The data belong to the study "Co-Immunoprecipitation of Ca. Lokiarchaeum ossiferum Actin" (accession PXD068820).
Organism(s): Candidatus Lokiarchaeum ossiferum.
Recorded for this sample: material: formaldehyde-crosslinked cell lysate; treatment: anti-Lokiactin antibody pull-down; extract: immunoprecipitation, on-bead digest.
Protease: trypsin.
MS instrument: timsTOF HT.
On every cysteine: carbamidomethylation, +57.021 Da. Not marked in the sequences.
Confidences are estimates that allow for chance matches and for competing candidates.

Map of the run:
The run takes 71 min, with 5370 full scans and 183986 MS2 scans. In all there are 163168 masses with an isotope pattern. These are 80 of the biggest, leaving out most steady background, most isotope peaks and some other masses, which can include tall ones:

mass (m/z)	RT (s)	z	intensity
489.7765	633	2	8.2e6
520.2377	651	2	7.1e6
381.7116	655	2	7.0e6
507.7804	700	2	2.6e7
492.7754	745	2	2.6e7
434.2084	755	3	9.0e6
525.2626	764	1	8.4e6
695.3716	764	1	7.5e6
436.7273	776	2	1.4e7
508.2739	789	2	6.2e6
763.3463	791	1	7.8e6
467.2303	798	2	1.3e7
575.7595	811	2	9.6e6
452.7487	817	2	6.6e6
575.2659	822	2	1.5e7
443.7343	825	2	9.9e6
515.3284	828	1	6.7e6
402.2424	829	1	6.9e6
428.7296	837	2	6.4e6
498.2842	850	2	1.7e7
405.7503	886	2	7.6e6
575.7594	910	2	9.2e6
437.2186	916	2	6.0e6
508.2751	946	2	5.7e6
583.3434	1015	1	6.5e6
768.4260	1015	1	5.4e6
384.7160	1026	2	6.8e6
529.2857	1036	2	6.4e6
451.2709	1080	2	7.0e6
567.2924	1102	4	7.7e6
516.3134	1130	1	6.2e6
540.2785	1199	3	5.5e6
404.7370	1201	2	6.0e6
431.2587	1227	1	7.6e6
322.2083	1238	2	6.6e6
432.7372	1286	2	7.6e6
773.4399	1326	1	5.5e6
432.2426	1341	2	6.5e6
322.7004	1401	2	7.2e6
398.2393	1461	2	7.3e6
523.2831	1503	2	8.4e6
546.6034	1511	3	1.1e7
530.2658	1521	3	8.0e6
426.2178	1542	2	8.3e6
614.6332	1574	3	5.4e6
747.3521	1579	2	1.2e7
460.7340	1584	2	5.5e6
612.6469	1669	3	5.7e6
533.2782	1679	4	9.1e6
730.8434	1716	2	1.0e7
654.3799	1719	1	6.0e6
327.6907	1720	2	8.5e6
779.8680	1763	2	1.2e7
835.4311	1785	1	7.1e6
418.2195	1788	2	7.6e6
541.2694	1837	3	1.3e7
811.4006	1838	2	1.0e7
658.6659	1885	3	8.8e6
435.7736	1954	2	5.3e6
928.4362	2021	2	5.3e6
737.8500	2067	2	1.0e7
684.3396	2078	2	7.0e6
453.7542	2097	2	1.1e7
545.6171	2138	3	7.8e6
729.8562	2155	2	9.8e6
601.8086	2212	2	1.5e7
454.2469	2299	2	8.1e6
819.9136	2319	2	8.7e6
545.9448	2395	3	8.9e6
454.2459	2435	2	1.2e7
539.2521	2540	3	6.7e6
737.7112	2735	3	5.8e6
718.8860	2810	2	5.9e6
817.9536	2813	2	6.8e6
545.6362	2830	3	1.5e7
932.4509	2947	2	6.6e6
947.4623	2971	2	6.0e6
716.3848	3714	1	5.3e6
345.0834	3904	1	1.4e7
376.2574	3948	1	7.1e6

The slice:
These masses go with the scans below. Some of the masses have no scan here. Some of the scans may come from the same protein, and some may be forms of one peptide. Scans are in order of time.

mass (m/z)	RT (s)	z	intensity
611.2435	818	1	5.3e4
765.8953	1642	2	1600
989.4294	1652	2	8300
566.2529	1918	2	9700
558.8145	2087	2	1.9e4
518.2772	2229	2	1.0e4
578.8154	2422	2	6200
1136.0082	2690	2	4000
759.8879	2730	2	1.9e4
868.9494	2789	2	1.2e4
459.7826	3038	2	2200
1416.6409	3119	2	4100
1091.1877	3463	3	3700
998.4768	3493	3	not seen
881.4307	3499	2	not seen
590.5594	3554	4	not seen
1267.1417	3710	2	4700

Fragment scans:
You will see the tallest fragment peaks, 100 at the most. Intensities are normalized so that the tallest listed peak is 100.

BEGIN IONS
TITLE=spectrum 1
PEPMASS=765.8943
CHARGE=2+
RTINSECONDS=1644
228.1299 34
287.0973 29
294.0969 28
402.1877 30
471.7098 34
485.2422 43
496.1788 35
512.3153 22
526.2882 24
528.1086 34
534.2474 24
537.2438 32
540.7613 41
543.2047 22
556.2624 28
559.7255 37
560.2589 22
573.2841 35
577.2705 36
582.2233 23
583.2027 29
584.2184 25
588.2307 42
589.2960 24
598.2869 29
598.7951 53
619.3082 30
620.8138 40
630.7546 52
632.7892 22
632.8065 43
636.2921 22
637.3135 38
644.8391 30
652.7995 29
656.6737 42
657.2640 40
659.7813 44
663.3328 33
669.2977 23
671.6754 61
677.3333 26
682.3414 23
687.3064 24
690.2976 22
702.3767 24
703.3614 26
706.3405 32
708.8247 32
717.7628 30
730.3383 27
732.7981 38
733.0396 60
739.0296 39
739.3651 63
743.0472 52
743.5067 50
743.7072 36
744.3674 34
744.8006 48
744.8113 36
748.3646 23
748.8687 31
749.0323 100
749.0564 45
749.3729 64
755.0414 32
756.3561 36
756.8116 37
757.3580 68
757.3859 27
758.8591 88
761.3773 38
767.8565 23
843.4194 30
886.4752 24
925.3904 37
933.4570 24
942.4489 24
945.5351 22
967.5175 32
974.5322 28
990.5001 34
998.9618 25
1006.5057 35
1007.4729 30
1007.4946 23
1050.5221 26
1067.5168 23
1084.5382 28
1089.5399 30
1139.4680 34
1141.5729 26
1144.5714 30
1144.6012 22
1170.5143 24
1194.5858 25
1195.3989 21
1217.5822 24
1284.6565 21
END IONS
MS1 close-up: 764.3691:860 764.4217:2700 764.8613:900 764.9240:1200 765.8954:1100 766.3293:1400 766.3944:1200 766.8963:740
Candidate sequences:
- INNTNLSAEEVAQK (confidence 0.90)
Fragment ions: 703.3614 [y6+]; 974.5322 [y9+]; 228.1299 [b2+]; 757.3859 [b7+]; 843.4194 [y8-H2O+]; 739.3651 [b7-H2O+]

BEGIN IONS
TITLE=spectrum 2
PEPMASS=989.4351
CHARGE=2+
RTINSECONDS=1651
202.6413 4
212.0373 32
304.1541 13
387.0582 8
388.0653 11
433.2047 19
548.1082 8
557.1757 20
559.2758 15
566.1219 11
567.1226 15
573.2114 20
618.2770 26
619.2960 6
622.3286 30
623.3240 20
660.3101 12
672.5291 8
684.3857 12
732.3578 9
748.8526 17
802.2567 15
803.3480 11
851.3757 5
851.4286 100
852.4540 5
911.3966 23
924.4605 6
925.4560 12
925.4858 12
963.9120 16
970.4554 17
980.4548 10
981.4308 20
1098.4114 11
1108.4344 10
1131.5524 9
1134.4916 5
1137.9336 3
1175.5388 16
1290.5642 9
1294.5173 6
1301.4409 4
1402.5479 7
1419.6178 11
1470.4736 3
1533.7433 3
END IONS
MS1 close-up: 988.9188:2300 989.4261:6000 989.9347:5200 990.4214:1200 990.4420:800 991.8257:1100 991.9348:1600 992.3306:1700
Candidate sequences:
- VGVSTDEDNSENIANEER (confidence 0.90)
Fragment ions: 433.2047 [y3+]; 1175.5388 [y10+]; 1290.5642 [y11+]; 1419.6178 [y12+]; 911.3966 [y16++]; 559.2758 [b6+]; 803.3480 [b8+]

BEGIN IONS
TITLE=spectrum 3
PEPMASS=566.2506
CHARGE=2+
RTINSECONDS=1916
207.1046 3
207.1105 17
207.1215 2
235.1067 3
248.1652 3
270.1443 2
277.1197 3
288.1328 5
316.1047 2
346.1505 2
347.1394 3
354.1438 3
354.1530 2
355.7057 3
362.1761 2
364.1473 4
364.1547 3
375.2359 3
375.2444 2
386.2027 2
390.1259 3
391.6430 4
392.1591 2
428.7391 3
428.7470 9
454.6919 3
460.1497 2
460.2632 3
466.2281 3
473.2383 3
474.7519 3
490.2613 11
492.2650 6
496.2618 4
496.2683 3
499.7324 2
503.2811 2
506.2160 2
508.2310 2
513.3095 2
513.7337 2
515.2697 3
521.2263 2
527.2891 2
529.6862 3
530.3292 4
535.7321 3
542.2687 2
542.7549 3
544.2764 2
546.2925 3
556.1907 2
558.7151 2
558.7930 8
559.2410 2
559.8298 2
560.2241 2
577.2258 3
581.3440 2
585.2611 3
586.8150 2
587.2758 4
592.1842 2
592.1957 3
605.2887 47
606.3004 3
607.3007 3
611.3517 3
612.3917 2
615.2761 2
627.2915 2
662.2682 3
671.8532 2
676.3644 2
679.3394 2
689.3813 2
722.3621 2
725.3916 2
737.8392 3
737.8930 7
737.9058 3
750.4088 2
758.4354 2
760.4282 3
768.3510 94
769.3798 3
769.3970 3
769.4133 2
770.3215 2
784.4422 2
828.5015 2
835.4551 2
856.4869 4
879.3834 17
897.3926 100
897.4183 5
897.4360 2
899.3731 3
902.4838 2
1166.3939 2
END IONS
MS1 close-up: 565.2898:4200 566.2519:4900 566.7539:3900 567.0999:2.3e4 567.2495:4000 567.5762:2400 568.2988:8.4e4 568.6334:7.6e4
Candidate sequences:
- SFEYDDSIR (confidence 0.99)
Fragment ions: 375.2359 [y3+]; 490.2613 [y4+]; 605.2887 [y5+]; 768.3510 [y6+]; 897.3926 [y7+]; 235.1067 [b2+]; 364.1473 [b3+]; 473.2383 [y4-NH3+]; 587.2758 [y5-H2O+]; 879.3834 [y7-H2O+]; 513.7337 [y8-H2O++]; 207.1105 [a2+]; 277.1197 [int. FE]

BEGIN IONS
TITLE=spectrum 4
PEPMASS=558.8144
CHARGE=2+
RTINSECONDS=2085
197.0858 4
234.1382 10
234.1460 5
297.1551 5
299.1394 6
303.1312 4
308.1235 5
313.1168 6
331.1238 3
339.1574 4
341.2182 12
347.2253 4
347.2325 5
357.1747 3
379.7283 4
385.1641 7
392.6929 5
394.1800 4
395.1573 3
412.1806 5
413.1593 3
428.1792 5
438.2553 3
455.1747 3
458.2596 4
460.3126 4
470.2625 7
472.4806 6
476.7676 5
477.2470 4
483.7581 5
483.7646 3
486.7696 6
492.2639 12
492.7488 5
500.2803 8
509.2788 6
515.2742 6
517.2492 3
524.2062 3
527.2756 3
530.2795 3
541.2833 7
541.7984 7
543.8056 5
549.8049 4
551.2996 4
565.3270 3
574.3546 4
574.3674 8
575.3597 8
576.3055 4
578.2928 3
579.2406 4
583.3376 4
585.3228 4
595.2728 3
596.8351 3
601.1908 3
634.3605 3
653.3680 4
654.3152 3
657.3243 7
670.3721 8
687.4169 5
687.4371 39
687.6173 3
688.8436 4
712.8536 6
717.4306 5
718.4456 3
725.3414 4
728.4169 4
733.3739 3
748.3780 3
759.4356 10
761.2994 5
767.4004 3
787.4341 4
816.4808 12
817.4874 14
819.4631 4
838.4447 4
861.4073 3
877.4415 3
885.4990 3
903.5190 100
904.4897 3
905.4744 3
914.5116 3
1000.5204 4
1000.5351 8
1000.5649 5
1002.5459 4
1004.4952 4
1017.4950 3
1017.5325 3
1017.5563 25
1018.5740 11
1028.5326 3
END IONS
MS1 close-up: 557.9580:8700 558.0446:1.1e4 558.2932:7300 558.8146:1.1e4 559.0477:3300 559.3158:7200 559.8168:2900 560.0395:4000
Candidate sequences:
- VNSEINLISK (confidence 0.99)
Fragment ions: 234.1460 [y2+]; 347.2253 [y3+]; 460.3126 [y4+]; 574.3546 [y5+]; 687.4371 [y6+]; 816.4808 [y7+]; 903.5190 [y8+]; 1017.5563 [y9+]; 509.2788 [y9++]; 657.3243 [b6+]; 885.4990 [y8-H2O+]; 1000.5351 [y9-NH3+]; 500.2803 [y9-H2O++]; 412.1806 [b4-H2O+]; 413.1593 [b4-NH3+]; 549.8049 [parent-H2O++]; 331.1238 [int. NSE]; 341.2182 [int. INL]; 357.1747 [int. EIN]; 470.2625 [int. EINL]

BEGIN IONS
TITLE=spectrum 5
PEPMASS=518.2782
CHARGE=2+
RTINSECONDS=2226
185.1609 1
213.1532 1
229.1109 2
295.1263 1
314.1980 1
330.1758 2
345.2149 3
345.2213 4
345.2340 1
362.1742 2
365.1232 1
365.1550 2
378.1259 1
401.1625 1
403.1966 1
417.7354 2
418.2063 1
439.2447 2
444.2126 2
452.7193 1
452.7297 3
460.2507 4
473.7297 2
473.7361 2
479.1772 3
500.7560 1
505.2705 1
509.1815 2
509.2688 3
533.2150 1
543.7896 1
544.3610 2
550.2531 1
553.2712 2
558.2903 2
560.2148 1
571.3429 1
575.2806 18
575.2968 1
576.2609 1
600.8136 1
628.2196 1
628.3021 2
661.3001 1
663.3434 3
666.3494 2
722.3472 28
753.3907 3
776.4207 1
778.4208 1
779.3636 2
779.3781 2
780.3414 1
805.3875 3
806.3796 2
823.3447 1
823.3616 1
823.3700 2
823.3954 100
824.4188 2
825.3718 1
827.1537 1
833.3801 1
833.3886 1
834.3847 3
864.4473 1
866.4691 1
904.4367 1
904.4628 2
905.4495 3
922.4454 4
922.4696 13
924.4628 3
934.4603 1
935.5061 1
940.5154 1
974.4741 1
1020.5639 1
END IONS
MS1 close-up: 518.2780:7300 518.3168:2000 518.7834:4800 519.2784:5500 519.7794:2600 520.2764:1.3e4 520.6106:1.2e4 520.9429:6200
Candidate sequences:
- IVTFDDVAR (confidence 0.99)
Fragment ions: 345.2213 [y3+]; 460.2507 [y4+]; 575.2806 [y5+]; 722.3472 [y6+]; 823.3954 [y7+]; 922.4696 [y8+]; 805.3875 [y7-H2O+]; 806.3796 [y7-NH3+]; 403.1966 [y7-H2O++]; 904.4628 [y8-H2O+]; 905.4495 [y8-NH3+]; 452.7297 [y8-H2O++]; 558.2903 [b5-H2O+]; 509.2688 [parent-H2O++]; 479.1772 [int. TFDD]

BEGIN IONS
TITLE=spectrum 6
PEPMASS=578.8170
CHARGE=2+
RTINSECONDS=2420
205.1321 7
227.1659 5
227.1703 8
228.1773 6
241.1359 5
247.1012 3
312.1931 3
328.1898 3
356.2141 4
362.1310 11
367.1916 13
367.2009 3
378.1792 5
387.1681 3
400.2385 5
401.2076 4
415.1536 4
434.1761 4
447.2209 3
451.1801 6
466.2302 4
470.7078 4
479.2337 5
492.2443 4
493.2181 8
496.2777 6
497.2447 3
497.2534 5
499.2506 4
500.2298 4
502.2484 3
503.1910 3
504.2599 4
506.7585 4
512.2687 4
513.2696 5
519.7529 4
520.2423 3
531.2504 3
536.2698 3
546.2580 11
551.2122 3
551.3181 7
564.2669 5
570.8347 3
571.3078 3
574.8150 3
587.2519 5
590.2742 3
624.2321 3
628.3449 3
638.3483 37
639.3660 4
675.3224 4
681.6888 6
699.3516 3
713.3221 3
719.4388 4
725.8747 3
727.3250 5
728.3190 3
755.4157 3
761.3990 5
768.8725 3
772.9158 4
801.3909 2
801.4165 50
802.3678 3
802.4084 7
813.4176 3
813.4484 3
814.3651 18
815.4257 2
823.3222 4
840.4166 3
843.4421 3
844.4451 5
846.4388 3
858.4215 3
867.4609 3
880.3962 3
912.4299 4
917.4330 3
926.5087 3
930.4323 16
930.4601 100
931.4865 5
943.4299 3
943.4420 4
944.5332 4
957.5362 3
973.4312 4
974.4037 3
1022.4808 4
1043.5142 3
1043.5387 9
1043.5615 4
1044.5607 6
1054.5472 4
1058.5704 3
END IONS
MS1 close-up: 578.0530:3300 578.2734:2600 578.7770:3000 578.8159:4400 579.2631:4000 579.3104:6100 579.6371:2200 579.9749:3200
Candidate sequences:
- LLEYSAIYGK (confidence 0.99)
Fragment ions: 367.2009 [y3+]; 551.3181 [y5+]; 638.3483 [y6+]; 801.4165 [y7+]; 401.2076 [y7++]; 930.4601 [y8+]; 1043.5387 [y9+]; 356.2141 [b3+]; 912.4299 [y8-H2O+]; 513.2696 [y9-H2O++]; 451.1801 [int. EYSA]

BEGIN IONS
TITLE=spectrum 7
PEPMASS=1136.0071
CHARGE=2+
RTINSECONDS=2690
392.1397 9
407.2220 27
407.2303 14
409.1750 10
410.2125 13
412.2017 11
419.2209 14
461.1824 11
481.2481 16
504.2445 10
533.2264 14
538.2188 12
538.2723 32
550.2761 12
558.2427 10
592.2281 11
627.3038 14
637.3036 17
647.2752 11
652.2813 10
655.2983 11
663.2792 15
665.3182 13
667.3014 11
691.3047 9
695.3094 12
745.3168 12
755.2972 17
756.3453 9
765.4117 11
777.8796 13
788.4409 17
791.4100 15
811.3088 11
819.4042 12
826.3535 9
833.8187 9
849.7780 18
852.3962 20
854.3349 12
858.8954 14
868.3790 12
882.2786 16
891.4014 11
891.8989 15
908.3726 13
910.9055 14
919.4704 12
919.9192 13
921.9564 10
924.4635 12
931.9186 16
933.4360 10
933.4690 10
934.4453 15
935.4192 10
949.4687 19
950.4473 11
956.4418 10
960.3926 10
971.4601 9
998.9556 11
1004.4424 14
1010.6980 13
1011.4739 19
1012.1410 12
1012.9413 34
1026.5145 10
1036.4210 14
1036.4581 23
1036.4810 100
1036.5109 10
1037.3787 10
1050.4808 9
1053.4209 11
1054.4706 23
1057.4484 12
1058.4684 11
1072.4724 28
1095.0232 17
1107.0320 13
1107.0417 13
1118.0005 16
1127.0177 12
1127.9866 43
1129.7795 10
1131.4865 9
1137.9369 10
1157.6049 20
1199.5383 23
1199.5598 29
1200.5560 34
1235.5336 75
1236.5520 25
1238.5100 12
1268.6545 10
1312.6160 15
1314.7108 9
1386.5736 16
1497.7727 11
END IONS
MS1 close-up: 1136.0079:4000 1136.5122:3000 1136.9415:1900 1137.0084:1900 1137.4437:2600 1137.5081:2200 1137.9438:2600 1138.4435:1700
Candidate sequences:
- FVYASSGCSIYPSNAEMPYK (confidence 0.99)
Fragment ions: 407.2303 [y3+]; 538.2723 [y4+]; 667.3014 [y5+]; 852.3962 [y7+]; 1036.4810 [y9+]; 1199.5383 [y10+]; 1312.6160 [y11+]; 1012.9413 [y18++]; 410.2125 [b3+]; 481.2481 [b4+]; 655.2983 [b6+]; 1072.4724 [b10+]; 1235.5336 [b11+]; 1004.4424 [y18-NH3++]; 550.2761 [b5-H2O+]; 637.3036 [b6-H2O+]; 854.3349 [b8-H2O+]; 1054.4706 [b10-H2O+]; 1127.0177 [parent-H2O++]; 409.1750 [int. YASS]

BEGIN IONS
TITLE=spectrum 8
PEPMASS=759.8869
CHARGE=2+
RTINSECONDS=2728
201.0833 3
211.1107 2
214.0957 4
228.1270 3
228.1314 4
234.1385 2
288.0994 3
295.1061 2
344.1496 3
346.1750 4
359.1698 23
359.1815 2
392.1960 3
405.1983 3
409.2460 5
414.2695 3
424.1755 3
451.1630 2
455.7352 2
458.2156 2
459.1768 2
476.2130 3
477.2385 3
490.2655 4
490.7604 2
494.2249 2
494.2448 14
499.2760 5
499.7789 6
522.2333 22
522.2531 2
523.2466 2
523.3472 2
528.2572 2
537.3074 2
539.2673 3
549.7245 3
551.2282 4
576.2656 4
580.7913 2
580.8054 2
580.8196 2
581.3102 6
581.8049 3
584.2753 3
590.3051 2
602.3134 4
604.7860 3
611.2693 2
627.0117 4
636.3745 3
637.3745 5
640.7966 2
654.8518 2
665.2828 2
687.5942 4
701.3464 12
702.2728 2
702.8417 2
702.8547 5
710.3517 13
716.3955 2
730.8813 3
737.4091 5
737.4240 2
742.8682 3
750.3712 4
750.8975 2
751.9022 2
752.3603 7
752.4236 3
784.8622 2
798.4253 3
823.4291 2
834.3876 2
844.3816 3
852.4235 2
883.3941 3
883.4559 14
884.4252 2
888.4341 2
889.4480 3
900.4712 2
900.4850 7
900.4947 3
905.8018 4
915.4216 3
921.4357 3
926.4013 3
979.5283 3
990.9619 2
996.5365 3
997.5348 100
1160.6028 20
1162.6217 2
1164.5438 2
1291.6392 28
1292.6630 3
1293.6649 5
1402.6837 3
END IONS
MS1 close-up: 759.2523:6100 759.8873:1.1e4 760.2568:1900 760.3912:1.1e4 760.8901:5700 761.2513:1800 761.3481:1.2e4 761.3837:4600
Candidate sequences:
- VQMYPYTNLYVK (confidence 0.99)
Fragment ions: 409.2460 [y3+]; 636.3745 [y5+]; 737.4240 [y6+]; 900.4850 [y7+]; 997.5348 [y8+]; 499.2760 [y8++]; 1160.6028 [y9+]; 580.8054 [y9++]; 1291.6392 [y10+]; 710.3517 [y11++]; 228.1314 [b2+]; 359.1698 [b3+]; 522.2333 [b4+]; 883.3941 [b7+]; 883.4559 [y7-NH3+]; 979.5283 [y8-H2O+]; 490.2655 [y8-H2O++]; 490.7604 [y8-NH3++]; 1402.6837 [y11-NH3+]; 701.3464 [y11-H2O++]; 211.1107 [b2-NH3+]; 494.2448 [a4+]; 476.2130 [int. PYTN]; 752.3603 [int. PYTNLY]; 499.7789 [y8++ isotope]

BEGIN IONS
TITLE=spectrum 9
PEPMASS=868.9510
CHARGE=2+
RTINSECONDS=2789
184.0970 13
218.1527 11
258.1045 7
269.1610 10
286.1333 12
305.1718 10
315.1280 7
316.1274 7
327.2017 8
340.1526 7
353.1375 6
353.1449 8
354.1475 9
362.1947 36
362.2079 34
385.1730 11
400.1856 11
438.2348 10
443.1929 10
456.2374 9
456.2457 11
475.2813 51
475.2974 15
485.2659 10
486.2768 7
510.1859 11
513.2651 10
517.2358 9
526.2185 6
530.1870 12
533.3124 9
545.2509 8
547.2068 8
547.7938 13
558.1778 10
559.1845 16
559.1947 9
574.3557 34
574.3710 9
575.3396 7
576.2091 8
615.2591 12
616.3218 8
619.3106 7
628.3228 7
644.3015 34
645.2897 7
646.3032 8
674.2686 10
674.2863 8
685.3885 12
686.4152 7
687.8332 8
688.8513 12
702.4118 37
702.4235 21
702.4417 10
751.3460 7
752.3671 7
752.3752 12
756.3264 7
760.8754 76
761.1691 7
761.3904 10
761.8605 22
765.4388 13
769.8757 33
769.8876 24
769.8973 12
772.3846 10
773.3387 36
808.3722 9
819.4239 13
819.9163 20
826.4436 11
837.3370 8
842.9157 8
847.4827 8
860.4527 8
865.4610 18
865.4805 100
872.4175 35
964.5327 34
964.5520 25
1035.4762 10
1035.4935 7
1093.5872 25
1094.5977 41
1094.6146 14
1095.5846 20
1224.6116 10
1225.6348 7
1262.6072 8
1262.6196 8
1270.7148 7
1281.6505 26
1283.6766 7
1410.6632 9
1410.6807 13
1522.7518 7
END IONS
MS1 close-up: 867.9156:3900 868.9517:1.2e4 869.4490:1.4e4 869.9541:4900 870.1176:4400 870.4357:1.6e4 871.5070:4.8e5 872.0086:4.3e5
Candidate sequences:
- VVQEGMEVYQVIGSAK (confidence 0.99)
Fragment ions: 218.1527 [y2+]; 362.2079 [y4+]; 475.2813 [y5+]; 574.3557 [y6+]; 702.4118 [y7+]; 865.4805 [y8+]; 964.5520 [y9+]; 1093.5872 [y10+]; 1224.6116 [y11+]; 1281.6505 [y12+]; 1410.6807 [y13+]; 769.8757 [y14++]; 819.4239 [y15++]; 327.2017 [b3+]; 456.2457 [b4+]; 513.2651 [b5+]; 644.3015 [b6+]; 773.3387 [b7+]; 872.4175 [b8+]; 1035.4762 [b9+]; 1262.6072 [b11+]; 685.3885 [y7-NH3+]; 847.4827 [y8-H2O+]; 760.8754 [y14-H2O++]; 438.2348 [b4-H2O+]; 756.3264 [b7-NH3+]; 315.1280 [int. QEG]

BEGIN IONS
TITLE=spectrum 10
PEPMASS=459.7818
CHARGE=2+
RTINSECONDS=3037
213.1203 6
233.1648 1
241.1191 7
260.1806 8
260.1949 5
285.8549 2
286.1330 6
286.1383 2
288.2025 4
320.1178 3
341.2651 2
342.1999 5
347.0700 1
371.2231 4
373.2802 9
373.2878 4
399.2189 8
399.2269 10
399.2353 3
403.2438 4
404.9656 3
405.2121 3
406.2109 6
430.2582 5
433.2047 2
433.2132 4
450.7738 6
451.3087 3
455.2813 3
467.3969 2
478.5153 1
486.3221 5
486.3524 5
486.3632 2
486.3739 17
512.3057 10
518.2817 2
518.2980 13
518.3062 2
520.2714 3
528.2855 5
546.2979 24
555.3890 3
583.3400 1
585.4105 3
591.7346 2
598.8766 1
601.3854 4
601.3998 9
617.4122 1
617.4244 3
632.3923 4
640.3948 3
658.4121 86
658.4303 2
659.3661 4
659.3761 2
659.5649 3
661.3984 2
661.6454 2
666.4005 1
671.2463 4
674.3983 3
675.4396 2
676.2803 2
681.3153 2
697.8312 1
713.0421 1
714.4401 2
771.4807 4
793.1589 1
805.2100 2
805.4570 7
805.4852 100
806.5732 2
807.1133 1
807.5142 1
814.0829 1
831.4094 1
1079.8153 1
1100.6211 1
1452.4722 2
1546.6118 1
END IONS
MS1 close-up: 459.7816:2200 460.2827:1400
Candidate sequences:
- IFGDLILK (confidence 0.99)
Fragment ions: 260.1949 [y2+]; 373.2802 [y3+]; 486.3632 [y4+]; 601.3854 [y5+]; 658.4121 [y6+]; 805.4852 [y7+]; 403.2438 [y7++]; 433.2047 [b4+]; 546.2979 [b5+]; 659.3761 [b6+]; 640.3948 [y6-H2O+]; 528.2855 [b5-H2O+]; 233.1648 [a2+]; 405.2121 [a4+]; 518.2980 [a5+]; 450.7738 [parent-H2O++]; 286.1383 [int. GDL]; 342.1999 [int. DLI]

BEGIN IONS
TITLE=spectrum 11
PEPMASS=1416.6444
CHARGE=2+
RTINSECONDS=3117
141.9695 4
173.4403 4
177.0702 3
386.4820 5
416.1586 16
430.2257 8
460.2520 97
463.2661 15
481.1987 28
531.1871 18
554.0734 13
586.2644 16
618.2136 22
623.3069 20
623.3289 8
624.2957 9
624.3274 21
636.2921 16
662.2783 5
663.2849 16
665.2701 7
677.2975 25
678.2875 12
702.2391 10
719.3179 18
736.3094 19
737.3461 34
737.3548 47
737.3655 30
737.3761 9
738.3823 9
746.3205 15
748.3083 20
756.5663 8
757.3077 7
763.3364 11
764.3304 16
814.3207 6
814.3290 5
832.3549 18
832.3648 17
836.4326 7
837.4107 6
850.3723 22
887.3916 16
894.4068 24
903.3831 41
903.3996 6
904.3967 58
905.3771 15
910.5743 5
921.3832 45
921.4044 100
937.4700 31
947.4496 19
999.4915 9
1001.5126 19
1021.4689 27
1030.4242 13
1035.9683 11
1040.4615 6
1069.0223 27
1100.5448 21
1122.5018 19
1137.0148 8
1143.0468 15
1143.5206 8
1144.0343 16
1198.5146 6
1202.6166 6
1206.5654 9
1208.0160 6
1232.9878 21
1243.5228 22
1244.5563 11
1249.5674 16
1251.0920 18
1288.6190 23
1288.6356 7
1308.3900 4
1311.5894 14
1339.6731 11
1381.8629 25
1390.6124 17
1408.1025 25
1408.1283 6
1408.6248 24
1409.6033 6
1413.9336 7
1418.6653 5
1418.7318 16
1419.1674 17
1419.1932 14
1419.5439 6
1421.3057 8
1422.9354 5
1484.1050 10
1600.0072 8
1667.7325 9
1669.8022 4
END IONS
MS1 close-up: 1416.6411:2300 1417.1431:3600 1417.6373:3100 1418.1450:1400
Candidate sequences:
- SDMSQLTSAPFYDTSTYTVNYPSTR (confidence 0.99)
Fragment ions: 460.2520 [y4+]; 623.3069 [y5+]; 737.3548 [y6+]; 836.4326 [y7+]; 937.4700 [y8+]; 1100.5448 [y9+]; 1288.6190 [y11+]; 1667.7325 [y14+]; 1206.5654 [y21++]; 662.2783 [b6+]; 763.3364 [b7+]; 850.3723 [b8+]; 921.4044 [b9+]; 947.4496 [y16-H2O++]; 531.1871 [b5-H2O+]; 832.3549 [b8-H2O+]; 903.3831 [b9-H2O+]; 1408.1283 [parent-NH3++]

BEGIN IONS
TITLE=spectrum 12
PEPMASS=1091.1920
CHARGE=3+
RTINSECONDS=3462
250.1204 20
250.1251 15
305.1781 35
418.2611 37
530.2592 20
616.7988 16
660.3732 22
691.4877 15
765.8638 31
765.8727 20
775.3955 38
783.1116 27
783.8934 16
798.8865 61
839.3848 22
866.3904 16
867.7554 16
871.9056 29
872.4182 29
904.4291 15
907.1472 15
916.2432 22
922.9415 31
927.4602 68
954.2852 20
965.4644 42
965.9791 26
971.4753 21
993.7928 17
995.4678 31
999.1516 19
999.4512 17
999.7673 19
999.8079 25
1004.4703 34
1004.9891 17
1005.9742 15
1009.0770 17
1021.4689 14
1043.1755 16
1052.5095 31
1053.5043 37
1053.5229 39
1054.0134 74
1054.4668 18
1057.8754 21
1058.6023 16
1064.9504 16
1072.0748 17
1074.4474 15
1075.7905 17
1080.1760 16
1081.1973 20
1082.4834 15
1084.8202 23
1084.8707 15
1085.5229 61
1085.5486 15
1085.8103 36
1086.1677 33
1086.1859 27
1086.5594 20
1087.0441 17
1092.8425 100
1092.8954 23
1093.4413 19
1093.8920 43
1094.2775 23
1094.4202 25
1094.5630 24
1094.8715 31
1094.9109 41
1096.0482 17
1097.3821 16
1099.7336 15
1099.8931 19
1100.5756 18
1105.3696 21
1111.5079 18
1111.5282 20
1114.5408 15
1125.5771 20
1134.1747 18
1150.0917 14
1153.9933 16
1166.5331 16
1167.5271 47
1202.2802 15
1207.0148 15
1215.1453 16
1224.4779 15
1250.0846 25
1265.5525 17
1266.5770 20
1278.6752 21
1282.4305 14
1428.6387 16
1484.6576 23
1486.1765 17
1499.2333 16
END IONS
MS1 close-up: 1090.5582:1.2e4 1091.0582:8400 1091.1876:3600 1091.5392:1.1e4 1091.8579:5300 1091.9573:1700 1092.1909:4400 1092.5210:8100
Candidate sequences:
- NYPFNVHVAGDQPGVFTYVDFEDNQIGTK (confidence 0.90)
Fragment ions: 305.1781 [y3+]; 418.2611 [y4+]; 660.3732 [y6+]; 775.3955 [y7+]; 904.4291 [y8+]; 1166.5331 [y10+]; 1428.6387 [y12+]; 965.4644 [y17++]; 872.4182 [b7+]; 971.4753 [b8+]; 871.9056 [b16++]; 1053.5043 [b19++]; 995.4678 [b18-NH3++]; 250.1204 [a2+]; 1085.5229 [parent-NH3+++]; 1054.0134 [b19++ isotope]

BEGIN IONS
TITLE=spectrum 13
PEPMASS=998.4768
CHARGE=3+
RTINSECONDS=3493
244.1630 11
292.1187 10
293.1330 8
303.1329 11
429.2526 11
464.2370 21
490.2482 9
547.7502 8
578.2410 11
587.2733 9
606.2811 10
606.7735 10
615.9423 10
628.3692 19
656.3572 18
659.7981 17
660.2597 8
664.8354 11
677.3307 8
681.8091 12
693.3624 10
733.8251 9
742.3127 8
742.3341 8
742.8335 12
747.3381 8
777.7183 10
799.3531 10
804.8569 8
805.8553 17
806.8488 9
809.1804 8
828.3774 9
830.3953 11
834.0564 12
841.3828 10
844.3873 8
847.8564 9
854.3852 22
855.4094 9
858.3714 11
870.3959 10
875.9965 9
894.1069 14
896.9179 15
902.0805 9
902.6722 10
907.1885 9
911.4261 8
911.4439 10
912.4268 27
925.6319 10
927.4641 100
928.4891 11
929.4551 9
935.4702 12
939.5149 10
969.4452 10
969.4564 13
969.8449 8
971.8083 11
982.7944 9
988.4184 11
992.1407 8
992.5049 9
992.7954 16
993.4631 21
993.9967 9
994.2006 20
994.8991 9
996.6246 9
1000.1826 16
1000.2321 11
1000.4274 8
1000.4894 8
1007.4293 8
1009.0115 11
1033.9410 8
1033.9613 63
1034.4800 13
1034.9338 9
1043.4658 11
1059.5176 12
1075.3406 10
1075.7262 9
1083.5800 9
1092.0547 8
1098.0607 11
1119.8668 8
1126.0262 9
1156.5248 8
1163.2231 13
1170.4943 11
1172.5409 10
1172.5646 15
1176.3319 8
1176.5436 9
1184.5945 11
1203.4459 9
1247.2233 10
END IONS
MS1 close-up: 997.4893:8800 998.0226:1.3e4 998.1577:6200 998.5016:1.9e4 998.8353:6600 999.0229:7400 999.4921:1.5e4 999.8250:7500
Candidate sequences: not identified

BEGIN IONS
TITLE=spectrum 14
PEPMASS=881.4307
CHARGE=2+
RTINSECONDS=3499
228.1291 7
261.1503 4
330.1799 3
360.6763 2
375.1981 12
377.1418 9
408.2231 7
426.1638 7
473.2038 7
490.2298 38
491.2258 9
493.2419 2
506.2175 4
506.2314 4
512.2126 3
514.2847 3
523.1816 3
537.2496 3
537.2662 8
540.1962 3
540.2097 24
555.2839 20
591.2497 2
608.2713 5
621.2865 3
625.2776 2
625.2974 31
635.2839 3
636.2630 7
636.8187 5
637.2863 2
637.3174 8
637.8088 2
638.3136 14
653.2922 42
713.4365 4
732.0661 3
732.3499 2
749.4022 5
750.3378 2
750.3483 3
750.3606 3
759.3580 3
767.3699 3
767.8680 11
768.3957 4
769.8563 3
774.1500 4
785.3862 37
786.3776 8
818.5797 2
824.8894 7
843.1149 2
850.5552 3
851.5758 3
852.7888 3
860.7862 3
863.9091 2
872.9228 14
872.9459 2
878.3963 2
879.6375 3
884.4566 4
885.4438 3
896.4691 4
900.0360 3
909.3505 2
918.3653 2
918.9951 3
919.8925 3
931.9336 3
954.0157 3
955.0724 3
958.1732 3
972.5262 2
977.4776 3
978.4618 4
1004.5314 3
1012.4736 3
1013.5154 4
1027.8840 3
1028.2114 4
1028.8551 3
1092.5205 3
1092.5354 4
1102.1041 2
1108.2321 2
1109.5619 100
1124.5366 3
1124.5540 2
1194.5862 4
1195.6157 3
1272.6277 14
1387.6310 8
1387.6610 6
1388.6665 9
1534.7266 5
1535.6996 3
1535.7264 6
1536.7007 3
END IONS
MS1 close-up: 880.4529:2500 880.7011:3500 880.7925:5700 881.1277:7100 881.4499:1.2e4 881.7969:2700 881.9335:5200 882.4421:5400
Candidate sequences:
- INFDYPQVFTEFNK (confidence 0.99)
Fragment ions: 408.2231 [y3+]; 537.2662 [y4+]; 638.3136 [y5+]; 785.3862 [y6+]; 884.4566 [y7+]; 1109.5619 [y9+]; 555.2839 [y9++]; 1272.6277 [y10+]; 636.8187 [y10++]; 1387.6610 [y11+]; 1534.7266 [y12+]; 767.8680 [y12++]; 824.8894 [y13++]; 375.1981 [b3+]; 490.2298 [b4+]; 653.2922 [b5+]; 750.3483 [b6+]; 878.3963 [b7+]; 977.4776 [b8+]; 1124.5366 [b9+]; 621.2865 [y5-NH3+]; 767.3699 [y6-H2O+]; 1092.5354 [y9-NH3+]; 759.3580 [y12-NH3++]; 473.2038 [b4-NH3+]; 635.2839 [b5-H2O+]; 636.2630 [b5-NH3+]; 625.2974 [a5+]; 872.9228 [parent-NH3++]; 426.1638 [int. FDY]; 540.2097 [int. NFDY]; 637.3174 [y10++ isotope]; 1388.6665 [y11+ isotope]; 1535.7264 [y12+ isotope]

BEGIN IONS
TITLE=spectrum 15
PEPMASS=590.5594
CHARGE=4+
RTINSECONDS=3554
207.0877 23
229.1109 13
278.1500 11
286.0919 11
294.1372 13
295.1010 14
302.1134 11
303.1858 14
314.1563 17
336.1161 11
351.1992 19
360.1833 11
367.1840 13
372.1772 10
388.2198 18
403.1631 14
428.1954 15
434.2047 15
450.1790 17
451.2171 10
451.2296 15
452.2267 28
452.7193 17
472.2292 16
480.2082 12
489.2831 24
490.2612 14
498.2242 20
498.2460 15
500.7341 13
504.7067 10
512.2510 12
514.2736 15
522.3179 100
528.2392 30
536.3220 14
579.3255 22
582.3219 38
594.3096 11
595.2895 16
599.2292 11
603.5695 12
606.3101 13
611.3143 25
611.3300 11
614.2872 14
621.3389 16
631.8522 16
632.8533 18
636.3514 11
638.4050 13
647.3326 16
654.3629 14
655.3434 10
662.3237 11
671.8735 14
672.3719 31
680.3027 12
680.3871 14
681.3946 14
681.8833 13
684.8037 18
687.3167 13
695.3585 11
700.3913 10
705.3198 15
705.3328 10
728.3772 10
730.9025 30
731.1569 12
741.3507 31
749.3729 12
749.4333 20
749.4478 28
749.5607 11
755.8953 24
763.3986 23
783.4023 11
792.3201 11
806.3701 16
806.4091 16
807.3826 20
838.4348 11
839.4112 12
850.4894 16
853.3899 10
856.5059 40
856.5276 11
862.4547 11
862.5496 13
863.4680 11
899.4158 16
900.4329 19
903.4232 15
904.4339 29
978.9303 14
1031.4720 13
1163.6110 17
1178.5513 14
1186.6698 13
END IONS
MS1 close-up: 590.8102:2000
Candidate sequences:
- LAHEIYGDTPVWDILNPLHR (confidence 0.99)
Fragment ions: 522.3179 [y4+]; 636.3514 [y5+]; 749.4478 [y6+]; 489.2831 [y8++]; 1163.6110 [y9+]; 582.3219 [y9++]; 631.8522 [y10++]; 680.3871 [y11++]; 730.9025 [y12++]; 749.3729 [y19+++]; 451.2296 [b4+]; 899.4158 [b8+]; 500.7341 [b9++]; 862.4547 [b15++]; 671.8735 [y11-NH3++]; 336.1161 [int. YGD]; 611.3143 [int. PVWDI]

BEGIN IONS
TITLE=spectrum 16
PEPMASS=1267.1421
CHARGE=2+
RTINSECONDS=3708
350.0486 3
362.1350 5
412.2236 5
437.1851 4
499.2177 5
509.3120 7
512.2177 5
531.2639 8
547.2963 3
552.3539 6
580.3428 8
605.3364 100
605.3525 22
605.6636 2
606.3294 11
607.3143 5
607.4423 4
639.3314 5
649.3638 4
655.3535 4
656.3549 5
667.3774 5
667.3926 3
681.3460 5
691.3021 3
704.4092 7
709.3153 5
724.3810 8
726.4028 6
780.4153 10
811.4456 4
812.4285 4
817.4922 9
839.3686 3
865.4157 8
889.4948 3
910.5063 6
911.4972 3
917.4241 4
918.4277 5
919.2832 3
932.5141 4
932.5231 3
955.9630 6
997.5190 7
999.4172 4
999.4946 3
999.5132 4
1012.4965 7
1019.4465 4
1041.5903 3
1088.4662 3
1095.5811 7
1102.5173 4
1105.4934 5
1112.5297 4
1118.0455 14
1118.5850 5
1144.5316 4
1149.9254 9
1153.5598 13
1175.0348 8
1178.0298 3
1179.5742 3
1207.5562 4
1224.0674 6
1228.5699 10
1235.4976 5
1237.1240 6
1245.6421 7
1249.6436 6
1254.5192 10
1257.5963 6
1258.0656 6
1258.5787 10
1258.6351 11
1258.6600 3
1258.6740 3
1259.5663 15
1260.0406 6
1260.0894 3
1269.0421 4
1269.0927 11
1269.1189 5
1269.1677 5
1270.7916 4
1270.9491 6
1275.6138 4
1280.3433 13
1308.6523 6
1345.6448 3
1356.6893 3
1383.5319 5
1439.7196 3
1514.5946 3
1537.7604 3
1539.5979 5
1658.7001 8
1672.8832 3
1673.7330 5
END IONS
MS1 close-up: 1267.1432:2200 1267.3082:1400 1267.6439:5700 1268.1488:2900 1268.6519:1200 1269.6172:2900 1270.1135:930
Candidate sequences:
- INAPIASGSVSDYYYDLVPGIYR (confidence 0.99)
Fragment ions: 605.3364 [y5+]; 704.4092 [y6+]; 817.4922 [y7+]; 932.5231 [y8+]; 1095.5811 [y9+]; 1258.6351 [y10+]; 1118.0455 [y20++]; 1153.5598 [y21++]; 509.3120 [b5+]; 580.3428 [b6+]; 667.3774 [b7+]; 811.4456 [b9+]; 910.5063 [b10+]; 997.5190 [b11+]; 1275.6138 [b13+]; 649.3638 [b7-H2O+]; 1257.5963 [b13-H2O+]; 1258.5787 [b13-NH3+]

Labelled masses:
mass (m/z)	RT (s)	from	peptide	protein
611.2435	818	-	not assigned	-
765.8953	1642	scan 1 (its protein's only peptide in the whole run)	INNTNLSAEEVAQK	Shikimate kinase (A0ABY6HYF2) (rests on one peptide)
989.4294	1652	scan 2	VGVSTDEDNSENIANEER	Uncharacterized protein (A0ABY6HVG4)
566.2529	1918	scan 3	SFEYDDSIR	Uncharacterized protein (A0ABY6HS53)
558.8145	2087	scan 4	VNSEINLISK	Uncharacterized protein (A0ABY6HS53)
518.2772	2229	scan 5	IVTFDDVAR	Uncharacterized protein (A0ABY6HS53)
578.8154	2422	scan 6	LLEYSAIYGK	GDP-L-fucose synthase (A0ABY6HWX0)
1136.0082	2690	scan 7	FVYASSGCSIYPSNAEMPYK	GDP-L-fucose synthase (A0ABY6HWX0)
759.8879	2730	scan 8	VQMYPYTNLYVK	Uncharacterized protein (A0ABY6HS53)
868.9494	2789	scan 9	VVQEGMEVYQVIGSAK	nac
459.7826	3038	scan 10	IFGDLILK	Uncharacterized protein (A0ABY6HVG4)
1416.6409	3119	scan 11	SDMSQLTSAPFYDTSTYTVNYPSTR	Uncharacterized protein (A0ABY6HS53)
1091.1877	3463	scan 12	NYPFNVHVAGDQPGVFTYVDFEDNQIGTK	Uncharacterized protein (A0ABY6HS53)
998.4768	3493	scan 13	not assigned	-
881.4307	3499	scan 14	INFDYPQVFTEFNK	Uncharacterized protein (A0ABY6HS53)
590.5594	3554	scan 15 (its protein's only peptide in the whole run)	LAHEIYGDTPVWDILNPLHR	Arsenical pump-driving ATPase (A0ABY6HN84) (rests on one peptide)
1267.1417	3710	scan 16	INAPIASGSVSDYYYDLVPGIYR	Uncharacterized protein (A0ABY6HS53)

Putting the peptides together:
- Scans 2 and 10: 2 peptides of Uncharacterized protein (NEF87_003775, A0ABY6HVG4). These scans cover residues 68-85 and 139-146 of its 155 residues.
- Scans 3, 4, 5, 8, 11, 12, 14 and 16: 8 peptides of Uncharacterized protein (NEF87_001679, A0ABY6HS53). These scans cover residues 60-88, 446-468, 509-542, 661-674, 719-740 and 819-827 of its 1011 residues.
- Scans 6 and 7: 2 peptides of GDP-L-fucose synthase (NEF87_004310, A0ABY6HWX0). These scans cover residues 112-121 and 125-144 of its 344 residues.